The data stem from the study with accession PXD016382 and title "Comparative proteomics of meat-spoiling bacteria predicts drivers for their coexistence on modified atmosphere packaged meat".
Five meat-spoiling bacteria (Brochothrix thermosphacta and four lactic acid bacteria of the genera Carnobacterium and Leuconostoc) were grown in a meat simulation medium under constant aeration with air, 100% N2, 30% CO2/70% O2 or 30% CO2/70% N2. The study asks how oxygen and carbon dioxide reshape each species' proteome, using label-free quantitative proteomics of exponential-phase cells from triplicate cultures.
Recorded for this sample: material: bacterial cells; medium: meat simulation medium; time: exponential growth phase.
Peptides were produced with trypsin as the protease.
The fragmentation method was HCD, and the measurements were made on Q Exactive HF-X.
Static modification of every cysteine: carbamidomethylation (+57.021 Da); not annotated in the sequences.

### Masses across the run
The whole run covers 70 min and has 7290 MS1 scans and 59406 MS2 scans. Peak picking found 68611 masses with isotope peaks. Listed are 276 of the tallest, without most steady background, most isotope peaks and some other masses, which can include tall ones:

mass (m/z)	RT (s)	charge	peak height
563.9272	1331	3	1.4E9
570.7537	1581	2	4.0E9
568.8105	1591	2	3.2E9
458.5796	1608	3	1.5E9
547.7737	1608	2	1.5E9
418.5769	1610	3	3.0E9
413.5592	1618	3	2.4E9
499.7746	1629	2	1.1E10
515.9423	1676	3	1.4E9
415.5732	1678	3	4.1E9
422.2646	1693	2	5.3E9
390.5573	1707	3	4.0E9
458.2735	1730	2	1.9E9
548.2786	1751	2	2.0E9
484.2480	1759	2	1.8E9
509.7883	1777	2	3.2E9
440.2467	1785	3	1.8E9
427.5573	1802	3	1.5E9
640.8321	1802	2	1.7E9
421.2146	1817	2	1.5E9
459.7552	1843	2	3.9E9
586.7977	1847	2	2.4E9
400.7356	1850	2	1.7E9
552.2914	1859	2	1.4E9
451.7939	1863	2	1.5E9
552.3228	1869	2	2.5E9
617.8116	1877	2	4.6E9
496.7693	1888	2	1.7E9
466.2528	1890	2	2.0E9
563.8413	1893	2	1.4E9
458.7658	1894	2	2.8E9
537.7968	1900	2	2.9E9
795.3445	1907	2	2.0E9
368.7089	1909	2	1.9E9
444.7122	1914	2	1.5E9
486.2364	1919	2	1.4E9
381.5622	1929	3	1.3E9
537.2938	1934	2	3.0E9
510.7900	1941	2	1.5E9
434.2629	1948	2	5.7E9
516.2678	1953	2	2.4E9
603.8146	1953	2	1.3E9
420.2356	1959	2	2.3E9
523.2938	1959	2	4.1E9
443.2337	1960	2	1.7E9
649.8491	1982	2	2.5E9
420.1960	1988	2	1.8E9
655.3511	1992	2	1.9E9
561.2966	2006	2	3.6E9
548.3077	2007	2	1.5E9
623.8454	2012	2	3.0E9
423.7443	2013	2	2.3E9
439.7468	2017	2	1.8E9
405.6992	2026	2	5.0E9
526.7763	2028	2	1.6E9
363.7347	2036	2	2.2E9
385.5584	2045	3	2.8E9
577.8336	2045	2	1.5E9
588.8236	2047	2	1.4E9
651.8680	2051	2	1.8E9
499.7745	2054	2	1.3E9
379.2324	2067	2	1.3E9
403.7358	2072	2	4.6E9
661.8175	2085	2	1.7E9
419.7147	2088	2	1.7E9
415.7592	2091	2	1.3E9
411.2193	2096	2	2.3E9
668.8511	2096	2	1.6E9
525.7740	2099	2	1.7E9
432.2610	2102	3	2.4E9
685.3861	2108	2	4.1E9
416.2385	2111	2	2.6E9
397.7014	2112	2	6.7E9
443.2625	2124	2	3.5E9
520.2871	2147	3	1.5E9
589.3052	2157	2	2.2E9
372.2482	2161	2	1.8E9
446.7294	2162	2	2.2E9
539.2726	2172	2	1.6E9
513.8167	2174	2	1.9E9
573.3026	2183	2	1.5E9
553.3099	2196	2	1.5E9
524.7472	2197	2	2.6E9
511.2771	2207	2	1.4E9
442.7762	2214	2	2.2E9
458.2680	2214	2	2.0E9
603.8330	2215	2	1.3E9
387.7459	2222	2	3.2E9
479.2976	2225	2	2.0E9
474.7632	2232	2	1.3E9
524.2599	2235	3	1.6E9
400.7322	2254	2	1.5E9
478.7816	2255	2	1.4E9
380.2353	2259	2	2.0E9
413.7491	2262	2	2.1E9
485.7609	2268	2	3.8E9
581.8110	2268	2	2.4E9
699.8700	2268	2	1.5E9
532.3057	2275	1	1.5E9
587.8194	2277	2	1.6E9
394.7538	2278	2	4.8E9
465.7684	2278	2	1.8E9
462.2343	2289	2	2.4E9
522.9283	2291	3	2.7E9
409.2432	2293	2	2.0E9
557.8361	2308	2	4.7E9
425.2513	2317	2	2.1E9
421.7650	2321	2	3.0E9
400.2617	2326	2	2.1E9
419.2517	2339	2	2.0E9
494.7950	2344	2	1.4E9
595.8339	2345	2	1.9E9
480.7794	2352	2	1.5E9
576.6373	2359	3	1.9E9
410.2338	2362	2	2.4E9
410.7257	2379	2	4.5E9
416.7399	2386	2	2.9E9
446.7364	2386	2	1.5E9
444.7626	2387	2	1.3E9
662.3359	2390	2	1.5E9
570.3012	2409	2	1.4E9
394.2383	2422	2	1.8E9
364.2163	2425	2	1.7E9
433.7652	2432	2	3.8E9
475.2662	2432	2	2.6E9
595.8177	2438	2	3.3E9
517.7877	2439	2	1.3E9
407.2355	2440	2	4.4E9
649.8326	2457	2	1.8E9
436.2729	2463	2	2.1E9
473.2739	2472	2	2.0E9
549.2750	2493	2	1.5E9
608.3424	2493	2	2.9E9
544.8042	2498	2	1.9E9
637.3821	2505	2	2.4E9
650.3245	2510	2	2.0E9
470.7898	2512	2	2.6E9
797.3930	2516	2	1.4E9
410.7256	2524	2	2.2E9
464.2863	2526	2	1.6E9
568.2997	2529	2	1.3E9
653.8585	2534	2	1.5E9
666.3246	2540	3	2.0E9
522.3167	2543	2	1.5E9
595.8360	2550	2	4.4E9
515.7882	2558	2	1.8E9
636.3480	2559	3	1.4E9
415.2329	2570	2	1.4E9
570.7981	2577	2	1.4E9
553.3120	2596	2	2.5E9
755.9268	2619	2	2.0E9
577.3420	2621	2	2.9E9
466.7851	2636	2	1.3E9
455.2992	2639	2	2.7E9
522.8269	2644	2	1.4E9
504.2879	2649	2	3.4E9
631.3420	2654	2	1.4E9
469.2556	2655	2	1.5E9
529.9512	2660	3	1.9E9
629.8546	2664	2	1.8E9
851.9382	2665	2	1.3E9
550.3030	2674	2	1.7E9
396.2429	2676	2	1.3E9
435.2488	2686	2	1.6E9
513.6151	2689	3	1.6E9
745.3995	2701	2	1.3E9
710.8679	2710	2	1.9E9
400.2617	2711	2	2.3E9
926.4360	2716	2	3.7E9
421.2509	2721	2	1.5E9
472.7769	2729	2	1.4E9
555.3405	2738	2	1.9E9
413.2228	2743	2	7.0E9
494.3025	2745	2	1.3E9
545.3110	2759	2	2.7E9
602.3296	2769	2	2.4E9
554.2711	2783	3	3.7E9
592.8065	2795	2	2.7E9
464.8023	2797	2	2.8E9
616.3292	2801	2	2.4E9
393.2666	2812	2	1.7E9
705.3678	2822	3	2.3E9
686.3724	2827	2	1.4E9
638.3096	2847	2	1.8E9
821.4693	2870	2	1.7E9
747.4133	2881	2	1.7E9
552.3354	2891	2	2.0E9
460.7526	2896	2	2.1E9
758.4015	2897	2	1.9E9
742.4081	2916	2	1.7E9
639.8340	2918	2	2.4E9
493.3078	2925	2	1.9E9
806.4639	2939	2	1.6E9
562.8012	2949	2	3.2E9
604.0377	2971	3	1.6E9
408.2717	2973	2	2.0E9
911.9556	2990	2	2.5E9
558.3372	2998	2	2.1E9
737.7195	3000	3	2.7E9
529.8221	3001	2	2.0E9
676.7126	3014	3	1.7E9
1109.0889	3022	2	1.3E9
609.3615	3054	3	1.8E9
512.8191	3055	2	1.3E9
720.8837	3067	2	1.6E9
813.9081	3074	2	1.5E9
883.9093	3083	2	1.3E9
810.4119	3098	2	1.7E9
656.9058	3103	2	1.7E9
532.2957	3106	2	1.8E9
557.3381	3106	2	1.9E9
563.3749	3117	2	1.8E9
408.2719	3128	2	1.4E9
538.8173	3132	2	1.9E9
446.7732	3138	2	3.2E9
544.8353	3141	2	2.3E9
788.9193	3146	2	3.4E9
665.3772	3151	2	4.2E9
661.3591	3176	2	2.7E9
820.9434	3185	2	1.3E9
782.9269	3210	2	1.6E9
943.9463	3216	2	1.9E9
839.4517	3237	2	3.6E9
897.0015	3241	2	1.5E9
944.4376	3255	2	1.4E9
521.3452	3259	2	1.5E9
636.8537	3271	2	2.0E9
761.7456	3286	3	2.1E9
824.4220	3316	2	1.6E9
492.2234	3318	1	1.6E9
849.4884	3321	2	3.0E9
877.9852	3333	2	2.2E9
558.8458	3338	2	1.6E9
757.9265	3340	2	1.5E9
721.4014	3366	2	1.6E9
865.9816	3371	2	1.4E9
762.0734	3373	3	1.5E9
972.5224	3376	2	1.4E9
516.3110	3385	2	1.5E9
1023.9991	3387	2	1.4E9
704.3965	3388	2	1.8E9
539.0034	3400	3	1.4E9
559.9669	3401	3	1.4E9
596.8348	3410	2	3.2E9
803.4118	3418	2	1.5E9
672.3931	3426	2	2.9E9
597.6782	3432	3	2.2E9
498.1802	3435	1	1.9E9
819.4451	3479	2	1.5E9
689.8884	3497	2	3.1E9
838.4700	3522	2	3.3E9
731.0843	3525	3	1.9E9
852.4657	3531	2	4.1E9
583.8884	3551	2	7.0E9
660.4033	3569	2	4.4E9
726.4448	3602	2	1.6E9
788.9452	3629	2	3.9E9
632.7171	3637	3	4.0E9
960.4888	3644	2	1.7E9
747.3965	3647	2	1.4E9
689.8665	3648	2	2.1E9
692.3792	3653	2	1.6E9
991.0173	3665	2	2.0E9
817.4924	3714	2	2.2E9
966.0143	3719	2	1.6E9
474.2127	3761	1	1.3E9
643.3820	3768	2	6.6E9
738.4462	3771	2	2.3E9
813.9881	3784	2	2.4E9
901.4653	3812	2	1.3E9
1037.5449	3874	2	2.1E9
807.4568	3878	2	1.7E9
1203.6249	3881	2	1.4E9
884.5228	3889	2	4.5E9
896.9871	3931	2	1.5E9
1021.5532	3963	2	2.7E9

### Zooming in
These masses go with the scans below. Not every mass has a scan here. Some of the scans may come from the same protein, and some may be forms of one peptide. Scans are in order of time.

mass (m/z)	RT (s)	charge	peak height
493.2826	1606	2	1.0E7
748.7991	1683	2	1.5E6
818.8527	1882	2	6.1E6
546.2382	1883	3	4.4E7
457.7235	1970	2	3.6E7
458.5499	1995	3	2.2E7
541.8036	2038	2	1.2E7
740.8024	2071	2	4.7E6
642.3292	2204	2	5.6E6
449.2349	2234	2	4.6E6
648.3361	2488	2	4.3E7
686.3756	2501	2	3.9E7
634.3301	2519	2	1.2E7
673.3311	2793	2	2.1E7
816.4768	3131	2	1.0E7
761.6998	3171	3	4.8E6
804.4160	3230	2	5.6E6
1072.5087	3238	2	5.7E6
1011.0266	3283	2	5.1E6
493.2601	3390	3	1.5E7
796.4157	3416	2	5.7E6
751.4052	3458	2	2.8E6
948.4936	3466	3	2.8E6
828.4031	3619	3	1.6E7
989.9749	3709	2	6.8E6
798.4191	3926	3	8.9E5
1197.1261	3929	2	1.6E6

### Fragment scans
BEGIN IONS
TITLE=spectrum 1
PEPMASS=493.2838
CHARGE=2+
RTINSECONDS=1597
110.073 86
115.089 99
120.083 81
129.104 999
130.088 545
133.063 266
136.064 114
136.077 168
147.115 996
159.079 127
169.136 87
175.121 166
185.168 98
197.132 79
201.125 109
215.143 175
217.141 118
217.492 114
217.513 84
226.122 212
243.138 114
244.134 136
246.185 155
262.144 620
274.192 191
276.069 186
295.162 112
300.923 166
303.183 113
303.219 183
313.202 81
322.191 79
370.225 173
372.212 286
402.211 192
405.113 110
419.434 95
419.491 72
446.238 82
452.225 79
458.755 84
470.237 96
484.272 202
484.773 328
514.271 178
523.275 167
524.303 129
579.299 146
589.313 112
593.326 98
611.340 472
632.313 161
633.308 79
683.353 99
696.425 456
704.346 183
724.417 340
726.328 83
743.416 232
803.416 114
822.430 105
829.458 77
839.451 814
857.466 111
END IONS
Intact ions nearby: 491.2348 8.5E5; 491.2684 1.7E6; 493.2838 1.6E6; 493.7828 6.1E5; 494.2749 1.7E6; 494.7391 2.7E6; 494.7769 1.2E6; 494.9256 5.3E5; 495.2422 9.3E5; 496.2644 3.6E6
Best hit: RGVGPGSLDK
Probability: 0.90
Alternatives: none found
From: ATP-dependent DNA helicase (pcrA, A0A2X0S2N2)
Fragment assignments:
m/z 129.104: y1-H2O
m/z 130.088: y1-NH3
m/z 147.115: y1
m/z 244.134: y2-H2O
m/z 262.144: y2
m/z 313.202: b3
m/z 370.225: b4
m/z 484.272: precursor-H2O^2
m/z 484.773: precursor-NH3^2
m/z 524.303: b6
m/z 593.326: b7-H2O
m/z 611.340: b7
m/z 696.425: a8
m/z 724.417: b8
m/z 822.430: b9-NH3
m/z 829.458: y9
m/z 839.451: b9

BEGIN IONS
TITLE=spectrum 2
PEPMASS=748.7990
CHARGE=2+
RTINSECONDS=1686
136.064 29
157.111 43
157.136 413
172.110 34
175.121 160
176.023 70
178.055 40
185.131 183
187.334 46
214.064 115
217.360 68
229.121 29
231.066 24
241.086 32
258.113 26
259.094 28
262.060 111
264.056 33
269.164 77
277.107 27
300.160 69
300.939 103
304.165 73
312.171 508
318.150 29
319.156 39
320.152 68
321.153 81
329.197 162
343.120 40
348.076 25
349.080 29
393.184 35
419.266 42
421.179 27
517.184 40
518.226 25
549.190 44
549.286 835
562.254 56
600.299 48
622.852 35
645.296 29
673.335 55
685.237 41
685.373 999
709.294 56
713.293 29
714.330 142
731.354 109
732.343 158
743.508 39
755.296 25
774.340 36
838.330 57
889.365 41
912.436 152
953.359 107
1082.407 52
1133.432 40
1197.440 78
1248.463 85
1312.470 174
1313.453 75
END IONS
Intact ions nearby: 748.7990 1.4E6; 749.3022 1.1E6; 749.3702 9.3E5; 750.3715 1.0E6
Best hit: ALDDEDEM(ox)EEER
Probability: 0.99
Alternatives: none found
From: ATP-dependent DNA helicase (pcrA, A0A2X0S2N2)
Fragment assignments:
m/z 157.111: y1-H2O
m/z 157.136: a2
m/z 175.121: y1
m/z 185.131: b2
m/z 300.160: b3
m/z 304.165: y2
m/z 562.254: y4
m/z 645.296: y5-CH4SO
m/z 709.294: y5
m/z 774.340: y6-CH4SO
m/z 838.330: y6
m/z 889.365: y7-CH4SO
m/z 953.359: y7
m/z 1082.407: y8
m/z 1133.432: y9-CH4SO
m/z 1197.440: y9
m/z 1248.463: y10-CH4SO
m/z 1312.470: y10

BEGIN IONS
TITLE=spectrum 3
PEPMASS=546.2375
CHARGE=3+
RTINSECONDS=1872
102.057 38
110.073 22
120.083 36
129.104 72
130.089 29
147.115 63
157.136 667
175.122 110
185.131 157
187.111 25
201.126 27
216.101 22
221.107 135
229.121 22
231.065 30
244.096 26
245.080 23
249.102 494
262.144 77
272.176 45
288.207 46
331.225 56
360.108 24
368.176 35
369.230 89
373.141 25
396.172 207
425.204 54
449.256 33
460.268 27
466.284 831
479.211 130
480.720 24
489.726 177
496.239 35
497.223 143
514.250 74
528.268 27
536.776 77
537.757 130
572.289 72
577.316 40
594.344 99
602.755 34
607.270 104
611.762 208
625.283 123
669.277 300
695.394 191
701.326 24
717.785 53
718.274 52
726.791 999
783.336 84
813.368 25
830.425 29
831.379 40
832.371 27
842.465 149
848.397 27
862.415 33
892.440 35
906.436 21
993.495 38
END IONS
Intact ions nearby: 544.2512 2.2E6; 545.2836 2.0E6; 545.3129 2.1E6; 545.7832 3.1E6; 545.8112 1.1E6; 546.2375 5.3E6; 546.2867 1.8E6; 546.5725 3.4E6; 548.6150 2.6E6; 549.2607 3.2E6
Best hit: ALDDEDEMEEERR
Probability: 0.99
Alternatives: none found
From: ATP-dependent DNA helicase (pcrA, A0A2X0S2N2)
Fragment assignments:
m/z 102.057: imm E
m/z 157.136: a2
m/z 175.122: y1
m/z 185.131: b2
m/z 201.126: int LD-CO
m/z 229.121: int LD
m/z 231.065: int DD
m/z 245.080: int DE
m/z 331.225: y2
m/z 360.108: int DDE
m/z 425.204: y6^2
m/z 460.268: y3
m/z 480.720: y7-H2O^2
m/z 489.726: y7^2
m/z 572.289: y4-NH3
m/z 602.755: y9-H2O^2
m/z 611.762: y9^2
m/z 669.277: y10^2
m/z 701.326: y5-NH3
m/z 717.785: y11-H2O^2
m/z 718.274: y11-NH3^2
m/z 726.791: y11^2
m/z 783.336: y12^2
m/z 832.371: y6-NH3

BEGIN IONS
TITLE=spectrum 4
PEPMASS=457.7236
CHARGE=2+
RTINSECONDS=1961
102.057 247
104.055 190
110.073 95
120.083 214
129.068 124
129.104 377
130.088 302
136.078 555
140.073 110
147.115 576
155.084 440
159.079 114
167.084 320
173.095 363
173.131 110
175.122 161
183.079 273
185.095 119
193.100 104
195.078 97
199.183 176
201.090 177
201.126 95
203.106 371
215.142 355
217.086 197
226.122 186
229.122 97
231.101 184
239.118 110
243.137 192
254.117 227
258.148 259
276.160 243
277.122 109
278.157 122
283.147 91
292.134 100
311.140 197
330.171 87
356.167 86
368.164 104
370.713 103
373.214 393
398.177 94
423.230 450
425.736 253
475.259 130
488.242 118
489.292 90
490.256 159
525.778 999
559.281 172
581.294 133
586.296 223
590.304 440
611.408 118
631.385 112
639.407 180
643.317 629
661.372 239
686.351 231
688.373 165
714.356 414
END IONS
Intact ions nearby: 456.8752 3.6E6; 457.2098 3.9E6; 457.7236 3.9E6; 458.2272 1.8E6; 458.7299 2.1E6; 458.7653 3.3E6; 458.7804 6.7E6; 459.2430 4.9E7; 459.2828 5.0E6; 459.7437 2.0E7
Best hit: EAAGYFEK
Probability: 0.99
Alternatives: none found
From: ATP-dependent DNA helicase (pcrA, A0A2X0S2N2)
Fragment assignments:
m/z 102.057: a1
m/z 120.083: imm F
m/z 129.104: y1-H2O
m/z 130.088: y1-NH3
m/z 136.078: imm Y
m/z 147.115: y1
m/z 173.095: a2
m/z 183.079: b2-H2O
m/z 201.090: b2
m/z 254.117: b3-H2O
m/z 258.148: y2-H2O
m/z 276.160: y2
m/z 292.134: int AGY
m/z 311.140: b4-H2O
m/z 368.164: int GYF
m/z 423.230: y3
m/z 586.296: y4
m/z 643.317: y5
m/z 714.356: y6

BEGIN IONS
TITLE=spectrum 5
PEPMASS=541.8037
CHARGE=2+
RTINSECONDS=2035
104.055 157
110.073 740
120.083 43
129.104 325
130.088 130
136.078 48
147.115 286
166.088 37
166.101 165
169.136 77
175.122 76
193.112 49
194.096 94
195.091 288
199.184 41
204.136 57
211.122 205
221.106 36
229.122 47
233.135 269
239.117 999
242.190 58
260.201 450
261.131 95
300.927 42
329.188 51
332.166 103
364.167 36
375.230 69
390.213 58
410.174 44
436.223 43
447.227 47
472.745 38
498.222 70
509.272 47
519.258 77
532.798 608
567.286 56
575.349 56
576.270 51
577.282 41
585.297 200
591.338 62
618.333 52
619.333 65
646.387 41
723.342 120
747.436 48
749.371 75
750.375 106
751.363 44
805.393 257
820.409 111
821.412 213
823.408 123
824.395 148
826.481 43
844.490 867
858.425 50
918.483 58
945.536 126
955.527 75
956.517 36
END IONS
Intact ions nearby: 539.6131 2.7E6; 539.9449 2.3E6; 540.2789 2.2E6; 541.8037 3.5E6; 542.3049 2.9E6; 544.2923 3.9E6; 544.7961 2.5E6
Best hit: HTPTASLDLK
Probability: 0.99
Alternatives: none found
From: cysteine-S-conjugate beta-lyase (CNY62_07520, A0A1D2L589)
Fragment assignments:
m/z 110.073: imm H
m/z 129.104: y1-H2O
m/z 130.088: y1-NH3
m/z 147.115: y1
m/z 211.122: a2
m/z 221.106: b2-H2O
m/z 229.122: int LD
m/z 239.117: b2
m/z 242.190: y2-H2O
m/z 260.201: y2
m/z 375.230: y3
m/z 532.798: precursor-H2O^2
m/z 575.349: y5
m/z 577.282: b6-H2O
m/z 585.297: int PTASLD
m/z 646.387: y6
m/z 747.436: y7
m/z 805.393: b8-H2O
m/z 823.408: b8
m/z 826.481: y8-H2O
m/z 844.490: y8
m/z 918.483: b9-H2O
m/z 945.536: y9
Apparently also in the isolation window: M(ox)IAMVEGSAR [z=2] - y1 175.122, b2 261.131, b3 332.166, y4 390.213, y5 519.258, y6 618.333, y7 749.371, y8 820.409

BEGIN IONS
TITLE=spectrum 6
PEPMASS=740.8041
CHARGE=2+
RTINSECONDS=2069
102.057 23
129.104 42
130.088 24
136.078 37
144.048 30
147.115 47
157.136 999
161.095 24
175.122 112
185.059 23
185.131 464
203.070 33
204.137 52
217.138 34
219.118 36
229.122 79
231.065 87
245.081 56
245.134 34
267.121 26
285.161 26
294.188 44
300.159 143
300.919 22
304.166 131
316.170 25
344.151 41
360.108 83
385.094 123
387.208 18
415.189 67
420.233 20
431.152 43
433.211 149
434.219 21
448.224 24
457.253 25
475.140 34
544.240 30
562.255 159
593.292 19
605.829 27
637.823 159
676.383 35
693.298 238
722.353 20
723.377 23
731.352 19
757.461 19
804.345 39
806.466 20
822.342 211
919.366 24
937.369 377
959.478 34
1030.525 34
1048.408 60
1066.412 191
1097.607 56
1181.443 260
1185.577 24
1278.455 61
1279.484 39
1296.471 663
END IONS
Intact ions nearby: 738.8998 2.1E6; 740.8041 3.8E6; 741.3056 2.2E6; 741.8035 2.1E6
Compared with scan 2, the neutral mass is about 15.99 Da lighter. Shared peaks include scan 2's b2, b3, y1, y2 and y4. Shifted by that mass: scan 2's y5 to 693.298, y6 to 822.342, y7 to 937.369, y8 to 1066.412, y9 to 1181.443.
Best hit: ALDDEDEMEEER
Probability: 0.99
Alternatives: none found
From: ATP-dependent DNA helicase (pcrA, A0A2X0S2N2)
Fragment assignments:
m/z 102.057: imm E
m/z 157.136: a2
m/z 175.122: y1
m/z 185.131: b2
m/z 203.070: int DD-CO
m/z 229.122: int LD
m/z 231.065: int DD
m/z 245.081: int DE
m/z 300.159: b3
m/z 304.166: y2
m/z 344.151: int LDD
m/z 360.108: int DDE
m/z 415.189: b4
m/z 433.211: y3
m/z 475.140: int DDED
m/z 544.240: y4-H2O
m/z 562.255: y4
m/z 693.298: y5
m/z 822.342: y6
m/z 937.369: y7
m/z 1048.408: y8-H2O
m/z 1066.412: y8
m/z 1181.443: y9
m/z 1278.455: y10-H2O
m/z 1296.471: y10

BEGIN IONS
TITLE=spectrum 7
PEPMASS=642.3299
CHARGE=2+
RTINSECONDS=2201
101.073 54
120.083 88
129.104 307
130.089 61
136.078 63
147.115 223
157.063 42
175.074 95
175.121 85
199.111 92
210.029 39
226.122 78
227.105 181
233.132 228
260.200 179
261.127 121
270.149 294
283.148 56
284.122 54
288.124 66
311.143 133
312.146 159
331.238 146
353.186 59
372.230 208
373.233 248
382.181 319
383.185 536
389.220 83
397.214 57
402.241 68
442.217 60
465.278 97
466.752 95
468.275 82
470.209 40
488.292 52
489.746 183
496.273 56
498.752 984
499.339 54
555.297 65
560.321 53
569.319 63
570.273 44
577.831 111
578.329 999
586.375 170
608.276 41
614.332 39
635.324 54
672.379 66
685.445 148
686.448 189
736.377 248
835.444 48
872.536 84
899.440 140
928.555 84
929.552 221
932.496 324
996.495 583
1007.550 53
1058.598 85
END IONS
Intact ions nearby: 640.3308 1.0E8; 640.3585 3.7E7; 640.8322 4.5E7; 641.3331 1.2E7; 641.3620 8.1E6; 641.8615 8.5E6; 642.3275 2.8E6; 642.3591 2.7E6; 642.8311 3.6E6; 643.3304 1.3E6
Best hit: SSIPYTM(ox)VGGQK
Probability: 0.99
Alternatives: none found
From: ATP-dependent DNA helicase (pcrA, A0A2X0S2N2)
Fragment assignments:
m/z 101.073: imm Q
m/z 129.104: y1-H2O
m/z 130.089: y1-NH3
m/z 136.078: imm Y
m/z 147.115: y1
m/z 157.063: b2-H2O
m/z 175.074: b2
m/z 270.149: b3-H2O
m/z 389.220: y4
m/z 466.752: y9-CH4SO^2
m/z 488.292: y5
m/z 489.746: y9-H2O^2
m/z 498.752: y9^2
m/z 555.297: y10^2
m/z 635.324: y6
m/z 672.379: y7-CH4SO
m/z 736.377: y7
m/z 835.444: y8-CH4SO
m/z 899.440: y8
m/z 932.496: y9-CH4SO
m/z 996.495: y9
Apparently also in the isolation window: GAPEGWVSPVKR [z=2] - y1 175.121, b3 226.122, y4 499.339, y5 586.375, y6 685.445, y8 928.555

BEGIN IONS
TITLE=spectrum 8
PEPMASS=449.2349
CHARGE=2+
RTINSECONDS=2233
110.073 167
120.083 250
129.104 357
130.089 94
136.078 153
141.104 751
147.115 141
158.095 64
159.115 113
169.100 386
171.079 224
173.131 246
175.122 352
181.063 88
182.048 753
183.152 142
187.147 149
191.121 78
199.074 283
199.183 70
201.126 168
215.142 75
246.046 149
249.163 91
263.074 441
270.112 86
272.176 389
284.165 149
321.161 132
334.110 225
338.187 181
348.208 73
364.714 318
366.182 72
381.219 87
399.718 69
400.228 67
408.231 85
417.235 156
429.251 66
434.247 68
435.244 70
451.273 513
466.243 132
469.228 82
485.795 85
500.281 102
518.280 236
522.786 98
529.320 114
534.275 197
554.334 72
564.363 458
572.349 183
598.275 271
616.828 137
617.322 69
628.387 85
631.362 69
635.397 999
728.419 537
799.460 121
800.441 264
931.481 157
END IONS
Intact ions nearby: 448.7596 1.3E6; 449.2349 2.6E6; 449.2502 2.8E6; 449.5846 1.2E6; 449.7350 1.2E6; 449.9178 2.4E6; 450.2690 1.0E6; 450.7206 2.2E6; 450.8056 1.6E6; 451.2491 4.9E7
Best hit: DM(ox)AILYR
Probability: 0.99
Alternatives: none found
From: ATP-dependent DNA helicase (pcrA, A0A2X0S2N2)
Fragment assignments:
m/z 136.078: imm Y
m/z 158.095: y1-NH3
m/z 175.122: y1
m/z 199.074: b2-CH4SO
m/z 263.074: b2
m/z 270.112: b3-CH4SO
m/z 321.161: y2-NH3
m/z 334.110: b3
m/z 338.187: y2
m/z 417.235: precursor-CH4SO^2
m/z 434.247: y3-NH3
m/z 451.273: y3
m/z 564.363: y4
m/z 635.397: y5

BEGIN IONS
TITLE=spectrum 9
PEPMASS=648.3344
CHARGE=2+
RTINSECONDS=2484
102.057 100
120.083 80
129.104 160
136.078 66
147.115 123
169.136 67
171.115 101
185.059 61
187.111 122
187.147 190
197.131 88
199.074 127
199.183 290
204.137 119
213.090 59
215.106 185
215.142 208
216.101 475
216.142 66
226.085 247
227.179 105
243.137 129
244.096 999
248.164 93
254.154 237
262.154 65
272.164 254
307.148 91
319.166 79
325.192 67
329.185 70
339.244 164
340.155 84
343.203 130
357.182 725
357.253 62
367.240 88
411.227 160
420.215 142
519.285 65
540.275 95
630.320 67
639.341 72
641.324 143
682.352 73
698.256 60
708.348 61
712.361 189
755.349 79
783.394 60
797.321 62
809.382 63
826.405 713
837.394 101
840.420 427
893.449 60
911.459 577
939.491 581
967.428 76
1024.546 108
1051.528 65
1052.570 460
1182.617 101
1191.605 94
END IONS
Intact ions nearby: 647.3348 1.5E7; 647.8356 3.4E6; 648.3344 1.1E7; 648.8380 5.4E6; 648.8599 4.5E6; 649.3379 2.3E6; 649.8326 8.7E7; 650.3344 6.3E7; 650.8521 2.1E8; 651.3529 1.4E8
Best hit: NELINATEYTK
Probability: 0.99
Alternatives: none found
From: ATP-dependent DNA helicase (pcrA, A0A2X0S2N2)
Fragment assignments:
m/z 102.057: imm E
m/z 129.104: y1-H2O
m/z 136.078: imm Y
m/z 147.115: y1
m/z 199.183: int LI-CO
m/z 215.142: int EL-CO
m/z 216.101: a2
m/z 226.085: b2-H2O
m/z 227.179: int LI
m/z 243.137: int EL
m/z 244.096: b2
m/z 248.164: y2
m/z 329.185: a3
m/z 340.155: b3-NH3
m/z 357.182: b3
m/z 411.227: y3
m/z 540.275: y4
m/z 641.324: y5
m/z 712.361: y6
m/z 809.382: y7-NH3
m/z 826.405: y7
m/z 939.491: y8
m/z 1052.570: y9
Apparently also in the isolation window: IGTIAGTYVTDGK [z=2] - b2 171.115, y2 204.137, b3 272.164, y3 319.166, y4 420.215, y5 519.285, y6 682.352, y7 783.394, y8 840.420, y9 911.459, y10 1024.546, y12 1182.617

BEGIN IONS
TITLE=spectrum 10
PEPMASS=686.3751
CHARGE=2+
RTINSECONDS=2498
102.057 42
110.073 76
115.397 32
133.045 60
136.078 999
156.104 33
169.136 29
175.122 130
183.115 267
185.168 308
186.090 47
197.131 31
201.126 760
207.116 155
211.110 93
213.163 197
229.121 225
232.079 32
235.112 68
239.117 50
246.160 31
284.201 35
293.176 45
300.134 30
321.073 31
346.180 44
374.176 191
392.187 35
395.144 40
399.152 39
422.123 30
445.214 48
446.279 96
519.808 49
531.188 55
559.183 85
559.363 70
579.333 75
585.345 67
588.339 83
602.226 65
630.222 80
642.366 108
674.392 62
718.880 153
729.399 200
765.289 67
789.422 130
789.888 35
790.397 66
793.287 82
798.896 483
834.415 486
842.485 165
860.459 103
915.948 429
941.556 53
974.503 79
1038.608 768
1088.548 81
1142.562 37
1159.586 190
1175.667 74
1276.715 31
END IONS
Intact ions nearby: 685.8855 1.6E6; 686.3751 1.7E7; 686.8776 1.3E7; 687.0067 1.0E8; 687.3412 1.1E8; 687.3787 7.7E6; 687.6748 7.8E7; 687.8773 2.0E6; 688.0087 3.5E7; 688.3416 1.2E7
Best hit: LVANNADDISLAR
Probability: 0.99
Alternatives: none found
From: ATP-dependent DNA helicase (pcrA, A0A2X0S2N2)
Fragment assignments:
m/z 175.122: y1
m/z 185.168: a2
m/z 213.163: b2
m/z 246.160: y2
m/z 284.201: b3
m/z 446.279: y4
m/z 559.363: y5
m/z 674.392: y6
m/z 789.422: y7
m/z 860.459: y8
m/z 974.503: y9
m/z 1088.548: y10
m/z 1142.562: y11-NH3
m/z 1159.586: y11

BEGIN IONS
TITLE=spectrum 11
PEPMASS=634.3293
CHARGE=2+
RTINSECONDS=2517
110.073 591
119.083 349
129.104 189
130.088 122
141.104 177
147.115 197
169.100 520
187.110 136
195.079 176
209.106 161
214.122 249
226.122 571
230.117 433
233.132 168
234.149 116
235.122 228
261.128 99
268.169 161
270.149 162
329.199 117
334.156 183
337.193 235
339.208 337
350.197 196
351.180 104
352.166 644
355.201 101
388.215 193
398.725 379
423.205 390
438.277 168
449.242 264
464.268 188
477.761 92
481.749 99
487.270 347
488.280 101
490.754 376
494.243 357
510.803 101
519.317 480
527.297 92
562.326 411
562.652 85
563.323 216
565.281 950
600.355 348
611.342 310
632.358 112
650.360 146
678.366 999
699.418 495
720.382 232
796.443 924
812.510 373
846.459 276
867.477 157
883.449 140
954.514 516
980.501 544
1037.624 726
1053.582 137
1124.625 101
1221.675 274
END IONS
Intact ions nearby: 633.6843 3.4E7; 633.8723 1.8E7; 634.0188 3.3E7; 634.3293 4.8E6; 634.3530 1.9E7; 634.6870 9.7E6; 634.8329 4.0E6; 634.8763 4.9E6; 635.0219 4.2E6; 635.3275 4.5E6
Compared with scan 7, this peptide measures about 16.00 Da lighter. Shared peaks include that scan's y1. Shifted by that mass, divided by the ion's charge: that scan's y7 to 720.382, y8 to 883.449, y9 to 980.501, y9^2 to 490.754.
Best hit: SSIPYTMVGGQK
Probability: 0.90
Alternatives: none found
From: ATP-dependent DNA helicase (pcrA, A0A2X0S2N2)
Fragment assignments:
m/z 129.104: y1-H2O
m/z 130.088: y1-NH3
m/z 147.115: y1
m/z 270.149: b3-H2O
m/z 481.749: y9-H2O^2
m/z 490.754: y9^2
m/z 720.382: y7
m/z 883.449: y8
m/z 980.501: y9
Apparently also in the isolation window: TQPQIVIGTPGR [z=2] - b2 230.117, y3 329.199, y5 487.270, y6 600.355, y8 812.510, y10 1037.624

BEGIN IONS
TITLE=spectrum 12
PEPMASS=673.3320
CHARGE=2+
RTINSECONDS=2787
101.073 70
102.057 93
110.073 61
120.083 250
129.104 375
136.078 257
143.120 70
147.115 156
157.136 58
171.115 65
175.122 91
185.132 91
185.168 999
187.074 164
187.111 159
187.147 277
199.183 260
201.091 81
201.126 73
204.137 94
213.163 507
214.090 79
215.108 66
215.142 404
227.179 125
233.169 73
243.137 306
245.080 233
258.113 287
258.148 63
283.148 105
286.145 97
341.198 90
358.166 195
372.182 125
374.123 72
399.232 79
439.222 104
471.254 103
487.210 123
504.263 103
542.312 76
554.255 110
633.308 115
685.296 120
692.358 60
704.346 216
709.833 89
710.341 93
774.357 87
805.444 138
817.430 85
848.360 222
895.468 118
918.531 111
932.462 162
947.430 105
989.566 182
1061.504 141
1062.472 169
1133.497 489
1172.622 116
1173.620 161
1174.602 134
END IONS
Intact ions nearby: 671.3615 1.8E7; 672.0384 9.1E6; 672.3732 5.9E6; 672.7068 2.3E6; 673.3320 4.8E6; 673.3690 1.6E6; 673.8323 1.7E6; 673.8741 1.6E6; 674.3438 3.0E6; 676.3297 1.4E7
Best hit: LVADVYMDYEK
Probability: 0.99
Alternatives: none found
From: ATP-dependent DNA helicase (pcrA, A0A2X0S2N2)
Fragment assignments:
m/z 102.057: imm E
m/z 129.104: y1-H2O
m/z 136.078: imm Y
m/z 147.115: y1
m/z 185.168: a2
m/z 213.163: b2
m/z 258.148: y2-H2O
m/z 286.145: int VAD
m/z 399.232: b4
m/z 439.222: y3
m/z 554.255: y4
m/z 685.296: y5
m/z 848.360: y6
m/z 947.430: y7
m/z 1133.497: y9
Apparently also in the isolation window: GEAVAIIETTDVK [z=2] - b2 187.074, b3 258.113, y6 692.358, y7 805.444, y8 918.531, y9 989.566

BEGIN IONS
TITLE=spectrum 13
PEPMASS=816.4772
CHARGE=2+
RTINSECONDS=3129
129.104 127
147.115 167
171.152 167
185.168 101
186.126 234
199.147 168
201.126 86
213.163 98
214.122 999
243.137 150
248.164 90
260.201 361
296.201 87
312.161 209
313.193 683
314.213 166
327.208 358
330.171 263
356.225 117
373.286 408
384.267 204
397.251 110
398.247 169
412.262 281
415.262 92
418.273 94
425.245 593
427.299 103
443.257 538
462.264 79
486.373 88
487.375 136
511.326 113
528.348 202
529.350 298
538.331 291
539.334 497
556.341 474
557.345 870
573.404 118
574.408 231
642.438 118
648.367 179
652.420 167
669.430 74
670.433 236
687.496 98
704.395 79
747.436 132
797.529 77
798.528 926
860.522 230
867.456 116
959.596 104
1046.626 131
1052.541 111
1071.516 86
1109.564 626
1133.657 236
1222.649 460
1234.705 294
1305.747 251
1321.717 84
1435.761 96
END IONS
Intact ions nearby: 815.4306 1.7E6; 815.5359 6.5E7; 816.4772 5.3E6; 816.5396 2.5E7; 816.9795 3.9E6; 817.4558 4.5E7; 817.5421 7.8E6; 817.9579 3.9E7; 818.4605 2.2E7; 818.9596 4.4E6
Best hit: VNIATSSVLVTEGITK
Probability: 0.99
Alternatives: none found
From: cysteine-S-conjugate beta-lyase (CNY62_07520, A0A1D2L589)
Fragment assignments:
m/z 129.104: y1-H2O
m/z 147.115: y1
m/z 186.126: a2
m/z 214.122: b2
m/z 248.164: y2
m/z 296.201: int LVT-H2O
m/z 312.161: int VTE-H2O
m/z 314.213: int LVT
m/z 327.208: b3
m/z 330.171: int VTE
m/z 398.247: b4
m/z 418.273: y4
m/z 443.257: int LVTE
m/z 648.367: y6
m/z 747.436: y7
m/z 860.522: y8
m/z 959.596: y9
m/z 1046.626: y10
m/z 1133.657: y11
m/z 1234.705: y12
m/z 1305.747: y13
Apparently also in the isolation window: VVNVIGNAYLEDTVK [z=2] - b2 199.147, b3 313.193, b4 412.262, y4 462.264, y6 704.395, y7 867.456, y9 1052.541, y10 1109.564, y11 1222.649, y12 1321.717, y13 1435.761

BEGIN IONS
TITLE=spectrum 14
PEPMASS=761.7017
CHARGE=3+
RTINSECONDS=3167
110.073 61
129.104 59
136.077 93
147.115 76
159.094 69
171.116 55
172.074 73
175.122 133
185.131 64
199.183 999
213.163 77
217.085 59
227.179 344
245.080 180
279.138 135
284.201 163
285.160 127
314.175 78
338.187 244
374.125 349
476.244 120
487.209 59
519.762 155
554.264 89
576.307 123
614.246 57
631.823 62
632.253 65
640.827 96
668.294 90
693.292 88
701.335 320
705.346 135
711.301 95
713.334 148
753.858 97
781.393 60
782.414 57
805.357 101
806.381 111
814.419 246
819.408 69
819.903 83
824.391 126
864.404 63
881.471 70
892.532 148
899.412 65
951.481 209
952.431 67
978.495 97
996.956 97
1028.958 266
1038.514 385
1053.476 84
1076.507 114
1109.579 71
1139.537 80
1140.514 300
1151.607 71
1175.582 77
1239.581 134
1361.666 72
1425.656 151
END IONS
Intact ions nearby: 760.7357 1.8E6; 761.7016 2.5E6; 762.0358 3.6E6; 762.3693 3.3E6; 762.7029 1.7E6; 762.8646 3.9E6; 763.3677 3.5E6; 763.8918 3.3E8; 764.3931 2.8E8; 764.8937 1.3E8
Best hit: ILGSDADSVWVSTFHSM(ox)CVR
Probability: 0.99
Alternatives: none found
From: ATP-dependent DNA helicase (pcrA, A0A2X0S2N2)
Fragment assignments:
m/z 110.073: imm H
m/z 159.094: imm W
m/z 175.122: y1
m/z 199.183: a2
m/z 227.179: b2
m/z 284.201: b3
m/z 668.294: y5
m/z 713.334: y11^2
m/z 753.858: y12-H2O^2
m/z 805.357: y6
m/z 806.381: y13^2
m/z 899.412: y15^2
m/z 952.431: y7
m/z 996.956: y18-CH4SO^2
m/z 1028.958: y18^2
m/z 1053.476: y8
m/z 1076.507: y19-H2O^2
m/z 1140.514: y9
m/z 1175.582: y10-CH4SO
m/z 1239.581: y10
m/z 1361.666: y11-CH4SO
m/z 1425.656: y11

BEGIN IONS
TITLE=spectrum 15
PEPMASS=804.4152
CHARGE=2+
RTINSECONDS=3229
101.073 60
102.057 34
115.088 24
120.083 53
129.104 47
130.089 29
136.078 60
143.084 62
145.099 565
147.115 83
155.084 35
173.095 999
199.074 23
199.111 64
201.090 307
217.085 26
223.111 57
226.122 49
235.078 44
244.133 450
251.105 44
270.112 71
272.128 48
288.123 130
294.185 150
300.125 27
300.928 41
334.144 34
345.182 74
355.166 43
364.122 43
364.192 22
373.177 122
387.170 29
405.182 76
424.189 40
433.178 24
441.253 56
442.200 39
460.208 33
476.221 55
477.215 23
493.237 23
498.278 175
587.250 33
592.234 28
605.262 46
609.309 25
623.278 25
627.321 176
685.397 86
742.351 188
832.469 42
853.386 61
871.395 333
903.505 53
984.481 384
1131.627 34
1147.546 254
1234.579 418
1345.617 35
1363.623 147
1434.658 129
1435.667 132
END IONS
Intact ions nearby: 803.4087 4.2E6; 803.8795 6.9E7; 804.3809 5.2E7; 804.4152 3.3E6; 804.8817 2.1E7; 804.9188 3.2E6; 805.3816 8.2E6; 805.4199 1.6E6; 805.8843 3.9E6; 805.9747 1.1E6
Best hit: SM(ox)ELDIAFPSPTGVK
Probability: 0.90
Alternatives: none found
From: ATP-dependent DNA helicase (pcrA, A0A2X0S2N2)
Fragment assignments:
m/z 102.057: imm E
m/z 120.083: imm F
m/z 129.104: y1-H2O
m/z 130.089: y1-NH3
m/z 147.115: y1
m/z 235.078: b2
m/z 300.125: b3-CH4SO
m/z 364.122: b3
m/z 592.234: b5
m/z 685.397: y7
m/z 832.469: y8
m/z 903.505: y9
m/z 1131.627: y11
Apparently also in the isolation window: TAAESYLEDEGFFK [z=2] - b2 173.095, b3 244.133, y2 294.185, b4 373.177, y3 441.253, b5 460.208, y4 498.278, b6 623.278, y5 627.321, y6 742.351, y7 871.395, y8 984.481, y9 1147.546, y10 1234.579, y11 1363.623, y12 1434.658

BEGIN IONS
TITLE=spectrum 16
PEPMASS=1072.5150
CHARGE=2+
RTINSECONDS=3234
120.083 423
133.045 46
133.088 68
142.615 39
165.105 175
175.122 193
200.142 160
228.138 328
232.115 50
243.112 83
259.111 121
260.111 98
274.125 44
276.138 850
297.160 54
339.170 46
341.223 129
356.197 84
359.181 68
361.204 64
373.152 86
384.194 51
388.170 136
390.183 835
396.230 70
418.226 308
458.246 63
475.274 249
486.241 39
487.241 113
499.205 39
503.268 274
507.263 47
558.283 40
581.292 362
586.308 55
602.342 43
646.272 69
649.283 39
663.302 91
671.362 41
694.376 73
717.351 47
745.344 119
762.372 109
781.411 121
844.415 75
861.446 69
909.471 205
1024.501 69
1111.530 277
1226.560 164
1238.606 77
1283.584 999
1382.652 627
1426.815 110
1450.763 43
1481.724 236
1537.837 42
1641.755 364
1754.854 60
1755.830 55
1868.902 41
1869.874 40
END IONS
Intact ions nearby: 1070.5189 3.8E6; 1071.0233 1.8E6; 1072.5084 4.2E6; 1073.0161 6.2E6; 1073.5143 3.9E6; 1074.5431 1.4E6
Best hit: FQNICVVGDSDQSIYGWR
Probability: 0.99
Alternatives: none found
From: ATP-dependent DNA helicase (pcrA, A0A2X0S2N2)
Fragment assignments:
m/z 120.083: imm F
m/z 133.045: imm C(cam)
m/z 175.122: y1
m/z 200.142: int NI-CO
m/z 228.138: int NI
m/z 232.115: int CV-CO
m/z 243.112: int QN
m/z 259.111: b2-NH3
m/z 260.111: int CV
m/z 274.125: int IC
m/z 276.138: b2
m/z 356.197: int QNI
m/z 359.181: int CVV
m/z 361.204: y2
m/z 373.152: b3-NH3
m/z 388.170: int NIC
m/z 390.183: b3
m/z 418.226: y3
m/z 475.274: a4
m/z 486.241: b4-NH3
m/z 487.241: int NICV
m/z 503.268: b4
m/z 581.292: y4
m/z 646.272: b5-NH3
m/z 663.302: b5
m/z 694.376: y5
m/z 745.344: b6-NH3
m/z 762.372: b6
m/z 781.411: y6
m/z 844.415: b7-NH3
m/z 861.446: b7
m/z 909.471: y7
m/z 1024.501: y8
m/z 1111.530: y9
m/z 1226.560: y10
m/z 1283.584: y11
m/z 1382.652: y12
m/z 1481.724: y13
m/z 1641.755: y14
m/z 1754.854: y15
m/z 1868.902: y16

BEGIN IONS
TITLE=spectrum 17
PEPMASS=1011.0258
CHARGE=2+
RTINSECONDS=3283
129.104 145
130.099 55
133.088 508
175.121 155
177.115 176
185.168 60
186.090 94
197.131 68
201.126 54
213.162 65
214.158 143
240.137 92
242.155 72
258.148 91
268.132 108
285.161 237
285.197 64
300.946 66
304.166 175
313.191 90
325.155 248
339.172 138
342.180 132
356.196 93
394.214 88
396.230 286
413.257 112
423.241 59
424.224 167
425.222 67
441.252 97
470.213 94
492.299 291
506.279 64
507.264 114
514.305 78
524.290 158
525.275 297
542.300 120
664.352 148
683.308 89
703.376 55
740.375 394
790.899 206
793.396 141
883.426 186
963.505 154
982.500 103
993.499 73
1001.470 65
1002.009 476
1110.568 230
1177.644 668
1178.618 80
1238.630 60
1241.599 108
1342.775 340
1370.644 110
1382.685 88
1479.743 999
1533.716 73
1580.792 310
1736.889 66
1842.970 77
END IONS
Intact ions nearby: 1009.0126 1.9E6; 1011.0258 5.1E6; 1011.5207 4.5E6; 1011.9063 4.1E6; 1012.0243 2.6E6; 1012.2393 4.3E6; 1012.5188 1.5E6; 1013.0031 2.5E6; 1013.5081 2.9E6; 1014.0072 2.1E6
Best hit: QGVGVTPGSQFGIEGDGFIR
Probability: 0.99
Alternatives: none found
From: cysteine-S-conjugate beta-lyase (CNY62_07520, A0A1D2L589)
Fragment assignments:
m/z 175.121: y1
m/z 186.090: b2
m/z 201.126: int VT
m/z 240.137: int GVT-H2O
m/z 258.148: int GVT
m/z 268.132: b3-NH3
m/z 285.161: b3
m/z 313.191: int GVGV
m/z 325.155: b4-NH3
m/z 342.180: b4
m/z 413.257: a5
m/z 423.241: b5-H2O
m/z 424.224: b5-NH3
m/z 441.252: b5
m/z 492.299: y4
m/z 514.305: a6
m/z 524.290: b6-H2O
m/z 525.275: b6-NH3
m/z 542.300: b6
m/z 664.352: y6
m/z 740.375: y14^2
m/z 790.899: y15^2
m/z 793.396: y7
m/z 963.505: y9
m/z 1002.009: precursor-H2O^2
m/z 1110.568: y10
m/z 1238.630: y11
m/z 1382.685: y13
m/z 1479.743: y14
m/z 1580.792: y15
m/z 1736.889: y17

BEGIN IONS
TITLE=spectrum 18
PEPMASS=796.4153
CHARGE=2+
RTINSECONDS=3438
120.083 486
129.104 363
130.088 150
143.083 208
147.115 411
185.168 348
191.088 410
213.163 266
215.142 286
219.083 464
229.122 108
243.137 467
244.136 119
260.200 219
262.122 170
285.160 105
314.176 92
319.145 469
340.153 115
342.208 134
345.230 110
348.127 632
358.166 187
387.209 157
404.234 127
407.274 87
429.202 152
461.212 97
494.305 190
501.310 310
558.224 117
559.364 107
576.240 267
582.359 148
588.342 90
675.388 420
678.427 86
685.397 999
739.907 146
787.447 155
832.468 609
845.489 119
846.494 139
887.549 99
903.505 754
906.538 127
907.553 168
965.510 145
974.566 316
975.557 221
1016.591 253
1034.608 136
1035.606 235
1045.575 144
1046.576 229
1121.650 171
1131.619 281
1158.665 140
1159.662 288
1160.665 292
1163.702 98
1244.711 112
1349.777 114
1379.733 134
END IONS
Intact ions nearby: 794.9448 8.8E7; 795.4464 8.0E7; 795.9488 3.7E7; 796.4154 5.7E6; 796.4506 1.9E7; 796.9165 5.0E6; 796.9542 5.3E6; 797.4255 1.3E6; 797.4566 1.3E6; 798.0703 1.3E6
Relative to scan 15, the neutral mass is about 16.00 Da lighter. Recurring here: that scan's y1, y7, y8, y9 and y11. Shifted by that mass: that scan's b2 to 219.083, b3 to 348.127, b5 to 576.240.
Best hit: SMELDIAFPSPTGVK
Probability: 0.99
Alternatives: none found
From: ATP-dependent DNA helicase (pcrA, A0A2X0S2N2)
Fragment assignments:
m/z 120.083: imm F
m/z 129.104: y1-H2O
m/z 130.088: y1-NH3
m/z 147.115: y1
m/z 191.088: a2
m/z 215.142: int EL-CO
m/z 219.083: b2
m/z 229.122: int LD
m/z 243.137: int EL
m/z 340.153: int ELD-H2O
m/z 342.208: int LDI
m/z 348.127: b3
m/z 358.166: int ELD
m/z 461.212: b4
m/z 501.310: y5
m/z 576.240: b5
m/z 588.342: y6
m/z 685.397: y7
m/z 832.468: y8
m/z 903.505: y9
m/z 1016.591: y10
m/z 1131.619: y11
m/z 1244.711: y12

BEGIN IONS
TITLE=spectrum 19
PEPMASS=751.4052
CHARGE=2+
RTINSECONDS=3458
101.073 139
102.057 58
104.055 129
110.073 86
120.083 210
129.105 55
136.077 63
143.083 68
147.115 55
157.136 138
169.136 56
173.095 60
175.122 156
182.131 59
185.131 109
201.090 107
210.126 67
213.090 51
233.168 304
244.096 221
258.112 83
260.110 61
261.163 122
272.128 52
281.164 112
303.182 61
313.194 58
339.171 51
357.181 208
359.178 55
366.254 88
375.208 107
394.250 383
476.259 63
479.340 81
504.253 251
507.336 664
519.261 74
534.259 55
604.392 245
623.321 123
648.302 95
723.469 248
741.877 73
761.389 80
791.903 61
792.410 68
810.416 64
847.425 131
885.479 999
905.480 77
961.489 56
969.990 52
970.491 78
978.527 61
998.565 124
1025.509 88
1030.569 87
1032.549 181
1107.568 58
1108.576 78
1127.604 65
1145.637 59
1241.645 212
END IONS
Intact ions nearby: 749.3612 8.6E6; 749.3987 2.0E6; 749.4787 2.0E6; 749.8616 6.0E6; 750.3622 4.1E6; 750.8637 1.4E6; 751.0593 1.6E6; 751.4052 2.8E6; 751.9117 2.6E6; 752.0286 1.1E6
Best hit: FINEIPEELLER
Probability: 0.90
Alternatives: none found
From: ATP-dependent DNA helicase (pcrA, A0A2X0S2N2)
Fragment assignments:
m/z 102.057: imm E
m/z 120.083: imm F
m/z 175.122: y1
m/z 233.168: a2
m/z 261.163: b2
m/z 339.171: int INE-H2O
m/z 357.181: int INE
m/z 375.208: b3
m/z 476.259: a4
m/z 504.253: b4
m/z 885.479: y7
m/z 998.565: y8
m/z 1127.604: y9
m/z 1241.645: y10
Apparently also in the isolation window: LAQEVQGNEHISALIESEQR [z=3] - b2 185.131, y2 303.182, b3 313.194, y4 519.261, y5 648.302, y6 761.389, y9 1032.549, y10 1145.637

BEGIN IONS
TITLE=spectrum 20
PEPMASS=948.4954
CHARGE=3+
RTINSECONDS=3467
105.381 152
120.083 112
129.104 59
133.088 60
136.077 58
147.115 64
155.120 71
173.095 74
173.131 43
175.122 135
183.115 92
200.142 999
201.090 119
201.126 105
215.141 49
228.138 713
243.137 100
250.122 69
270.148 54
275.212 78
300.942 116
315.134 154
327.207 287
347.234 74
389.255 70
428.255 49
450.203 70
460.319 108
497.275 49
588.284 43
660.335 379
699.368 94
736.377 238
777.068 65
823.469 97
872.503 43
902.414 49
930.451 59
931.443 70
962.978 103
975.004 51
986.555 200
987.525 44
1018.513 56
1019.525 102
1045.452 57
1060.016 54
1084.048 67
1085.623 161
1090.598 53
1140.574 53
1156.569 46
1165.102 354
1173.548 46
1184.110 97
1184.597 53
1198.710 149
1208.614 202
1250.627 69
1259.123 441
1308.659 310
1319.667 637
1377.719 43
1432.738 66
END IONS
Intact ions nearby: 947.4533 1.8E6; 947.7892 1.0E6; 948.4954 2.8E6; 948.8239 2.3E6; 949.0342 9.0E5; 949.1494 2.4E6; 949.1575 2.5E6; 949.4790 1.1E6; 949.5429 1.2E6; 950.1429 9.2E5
Best hit: NIVTSPLNYNNNRYEIDFTDLSLK
Probability: 0.90
Alternatives: none found
From: cysteine-S-conjugate beta-lyase (CNY62_07520, A0A1D2L589)
Fragment assignments:
m/z 120.083: imm F
m/z 129.104: y1-H2O
m/z 136.077: imm Y
m/z 147.115: y1
m/z 173.131: int VT-CO
m/z 183.115: int VT-H2O
m/z 200.142: a2
m/z 201.126: int VT
m/z 215.141: int EI-CO
m/z 228.138: b2
m/z 243.137: int EI
m/z 327.207: b3
m/z 347.234: y3
m/z 428.255: b4
m/z 460.319: y4
m/z 497.275: b5-H2O
m/z 823.469: y7
m/z 1060.016: y17^2
m/z 1156.569: y19-NH3^2
m/z 1165.102: y19^2
m/z 1208.614: y20^2
m/z 1250.627: y21-NH3^2
m/z 1259.123: y21^2
m/z 1308.659: y22^2

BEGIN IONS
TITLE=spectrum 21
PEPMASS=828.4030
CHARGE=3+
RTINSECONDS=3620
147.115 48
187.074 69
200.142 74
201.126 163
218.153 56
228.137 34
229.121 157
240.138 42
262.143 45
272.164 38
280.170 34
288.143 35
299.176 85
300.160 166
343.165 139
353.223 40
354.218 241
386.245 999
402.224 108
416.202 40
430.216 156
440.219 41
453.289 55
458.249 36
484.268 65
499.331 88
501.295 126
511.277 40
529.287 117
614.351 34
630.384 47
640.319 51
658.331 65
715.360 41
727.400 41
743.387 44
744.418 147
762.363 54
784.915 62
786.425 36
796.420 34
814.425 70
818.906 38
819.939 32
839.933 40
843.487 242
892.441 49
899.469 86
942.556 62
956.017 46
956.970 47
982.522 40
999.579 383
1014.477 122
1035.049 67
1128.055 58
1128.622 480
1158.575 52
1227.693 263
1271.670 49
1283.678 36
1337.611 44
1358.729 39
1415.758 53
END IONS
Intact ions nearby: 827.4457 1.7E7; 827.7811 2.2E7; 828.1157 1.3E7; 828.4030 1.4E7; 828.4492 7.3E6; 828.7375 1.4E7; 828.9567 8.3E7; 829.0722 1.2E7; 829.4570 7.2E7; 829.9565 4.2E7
Best hit: VENIDEFLSVAQQFEKDNDDK
Probability: 0.90
Alternatives: none found
From: ATP-dependent DNA helicase (pcrA, A0A2X0S2N2)
Fragment assignments:
m/z 147.115: y1
m/z 201.126: a2
m/z 229.121: b2
m/z 262.143: y2
m/z 343.165: b3
m/z 762.363: y13^2
m/z 818.906: y14^2
m/z 892.441: y15^2
m/z 956.970: y16^2
m/z 1014.477: y17^2
m/z 1337.611: y11

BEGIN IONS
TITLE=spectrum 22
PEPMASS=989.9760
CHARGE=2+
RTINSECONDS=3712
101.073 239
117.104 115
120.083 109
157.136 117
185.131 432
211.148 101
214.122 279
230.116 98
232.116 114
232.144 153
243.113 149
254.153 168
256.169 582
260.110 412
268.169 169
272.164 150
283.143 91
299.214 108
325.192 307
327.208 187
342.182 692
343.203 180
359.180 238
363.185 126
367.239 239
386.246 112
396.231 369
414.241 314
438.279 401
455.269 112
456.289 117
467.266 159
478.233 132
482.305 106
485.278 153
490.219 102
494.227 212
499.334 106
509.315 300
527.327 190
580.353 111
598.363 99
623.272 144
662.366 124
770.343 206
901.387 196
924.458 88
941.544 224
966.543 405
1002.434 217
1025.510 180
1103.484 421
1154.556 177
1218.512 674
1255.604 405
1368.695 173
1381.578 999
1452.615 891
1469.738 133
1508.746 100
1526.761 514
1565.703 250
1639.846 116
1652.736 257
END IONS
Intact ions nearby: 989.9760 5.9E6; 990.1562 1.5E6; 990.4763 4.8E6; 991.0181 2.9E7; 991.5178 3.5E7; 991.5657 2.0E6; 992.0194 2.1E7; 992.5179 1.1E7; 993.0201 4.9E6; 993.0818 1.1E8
Best hit: LAAASLAYDTTMFEMMGR
Probability: 0.99
Alternatives: none found
From: ATP-dependent DNA helicase (pcrA, A0A2X0S2N2)
Fragment assignments:
m/z 120.083: imm F
m/z 157.136: a2
m/z 185.131: b2
m/z 214.122: int AAA
m/z 230.116: int AAS
m/z 232.144: y2
m/z 254.153: int ASL-H2O
m/z 256.169: b3
m/z 272.164: int ASL
m/z 299.214: a4
m/z 327.208: b4
m/z 343.203: int AASL
m/z 363.185: y3
m/z 386.246: a5
m/z 396.231: b5-H2O
m/z 414.241: b5
m/z 494.227: y4
m/z 499.334: a6
m/z 509.315: b6-H2O
m/z 527.327: b6
m/z 580.353: b7-H2O
m/z 598.363: b7
m/z 623.272: y5
m/z 770.343: y6
m/z 901.387: y7
m/z 1002.434: y8
m/z 1103.484: y9
m/z 1218.512: y10
m/z 1381.578: y11
m/z 1452.615: y12
m/z 1565.703: y13
m/z 1652.736: y14

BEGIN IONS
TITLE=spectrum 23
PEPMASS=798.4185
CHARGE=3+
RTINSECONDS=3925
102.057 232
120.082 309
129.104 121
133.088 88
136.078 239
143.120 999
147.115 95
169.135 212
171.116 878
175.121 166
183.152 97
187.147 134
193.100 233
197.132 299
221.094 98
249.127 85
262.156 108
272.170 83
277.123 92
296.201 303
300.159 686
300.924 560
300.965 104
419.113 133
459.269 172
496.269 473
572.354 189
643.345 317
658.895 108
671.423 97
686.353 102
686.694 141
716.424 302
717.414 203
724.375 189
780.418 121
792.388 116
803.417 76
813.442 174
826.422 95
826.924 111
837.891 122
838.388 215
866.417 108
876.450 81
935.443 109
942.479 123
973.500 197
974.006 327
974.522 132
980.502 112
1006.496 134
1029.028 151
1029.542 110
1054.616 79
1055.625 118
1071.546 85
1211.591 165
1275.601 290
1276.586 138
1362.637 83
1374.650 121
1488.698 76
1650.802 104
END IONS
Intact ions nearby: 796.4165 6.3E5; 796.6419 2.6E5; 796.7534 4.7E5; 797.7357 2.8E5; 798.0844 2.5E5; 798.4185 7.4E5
Best hit: GLEFPVVYLVGM(ox)EEGIFPHSR as its M+1 isotope
Probability: 0.99
Alternatives: none found
From: ATP-dependent DNA helicase (pcrA, A0A2X0S2N2)
Fragment assignments:
m/z 102.057: imm E
m/z 120.082: imm F
m/z 136.078: imm Y
m/z 143.120: a2
m/z 169.135: int PV-CO
m/z 171.116: b2
m/z 175.121: y1
m/z 197.132: int PV
m/z 249.127: int EF-CO
m/z 262.156: y2
m/z 277.123: int EF
m/z 296.201: int PVV
m/z 300.159: b3
m/z 496.269: y4
m/z 572.354: int PVVYL
m/z 643.345: b6
m/z 671.423: int PVVYLV
m/z 792.388: precursor-NH3^3
m/z 813.442: y7
m/z 866.417: y15-H2O^2
m/z 942.479: y8
m/z 973.500: y17^2
m/z 974.006: y17^2 13C
m/z 1071.546: y9
m/z 1211.591: y11-CH4SO
m/z 1275.601: y11
m/z 1374.650: y12
m/z 1650.802: y14

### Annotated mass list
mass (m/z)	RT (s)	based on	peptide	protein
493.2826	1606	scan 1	RGVGPGSLDK	pcrA
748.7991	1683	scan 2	ALDDEDEM(ox)EEER	pcrA
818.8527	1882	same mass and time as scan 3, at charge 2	ALDDEDEMEEERR	pcrA
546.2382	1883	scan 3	ALDDEDEMEEERR	pcrA
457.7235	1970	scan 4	EAAGYFEK	pcrA
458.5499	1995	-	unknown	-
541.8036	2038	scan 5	HTPTASLDLK	cysteine-S-conjugate beta-lyase (A0A1D2L589)
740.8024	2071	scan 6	ALDDEDEMEEER	pcrA
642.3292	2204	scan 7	SSIPYTM(ox)VGGQK	pcrA
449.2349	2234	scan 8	DM(ox)AILYR	pcrA
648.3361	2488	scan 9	NELINATEYTK	pcrA
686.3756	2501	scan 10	LVANNADDISLAR	pcrA
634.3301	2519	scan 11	SSIPYTMVGGQK	pcrA
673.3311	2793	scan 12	LVADVYMDYEK	pcrA
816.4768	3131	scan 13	VNIATSSVLVTEGITK	cysteine-S-conjugate beta-lyase (A0A1D2L589)
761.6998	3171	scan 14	ILGSDADSVWVSTFHSM(ox)CVR	pcrA
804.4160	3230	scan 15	SM(ox)ELDIAFPSPTGVK	pcrA
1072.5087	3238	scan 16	FQNICVVGDSDQSIYGWR	pcrA
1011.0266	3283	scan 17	QGVGVTPGSQFGIEGDGFIR	cysteine-S-conjugate beta-lyase (A0A1D2L589)
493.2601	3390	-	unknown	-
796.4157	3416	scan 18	SMELDIAFPSPTGVK	pcrA
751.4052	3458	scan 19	FINEIPEELLER	pcrA
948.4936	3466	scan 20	NIVTSPLNYNNNRYEIDFTDLSLK	cysteine-S-conjugate beta-lyase (A0A1D2L589)
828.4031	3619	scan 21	VENIDEFLSVAQQFEKDNDDK	pcrA
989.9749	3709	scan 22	LAAASLAYDTTMFEMMGR	pcrA
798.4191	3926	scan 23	GLEFPVVYLVGM(ox)EEGIFPHSR as its M+1 isotope	pcrA
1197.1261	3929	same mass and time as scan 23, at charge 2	GLEFPVVYLVGM(ox)EEGIFPHSR as its M+1 isotope	pcrA

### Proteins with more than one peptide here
- Scans 1, 2, 3, 4, 6, 7, 8, 9, 10, 11, 12, 14, 15, 16, 18, 19, 21, 22 and 23: 16 peptides of ATP-dependent DNA helicase (pcrA, A0A2X0S2N2). These scans cover residues 79-98, 153-182, 243-260, 351-357, 372-383, 399-411, 418-445, 507-527, 567-600, 635-646 and 710-724 of its 736 residues.
- Scans 5, 13, 17 and 20: 4 peptides of cysteine-S-conjugate beta-lyase (CNY62_07520, A0A1D2L589). These scans cover residues 132-155, 210-219 and 341-376 of its 395 residues.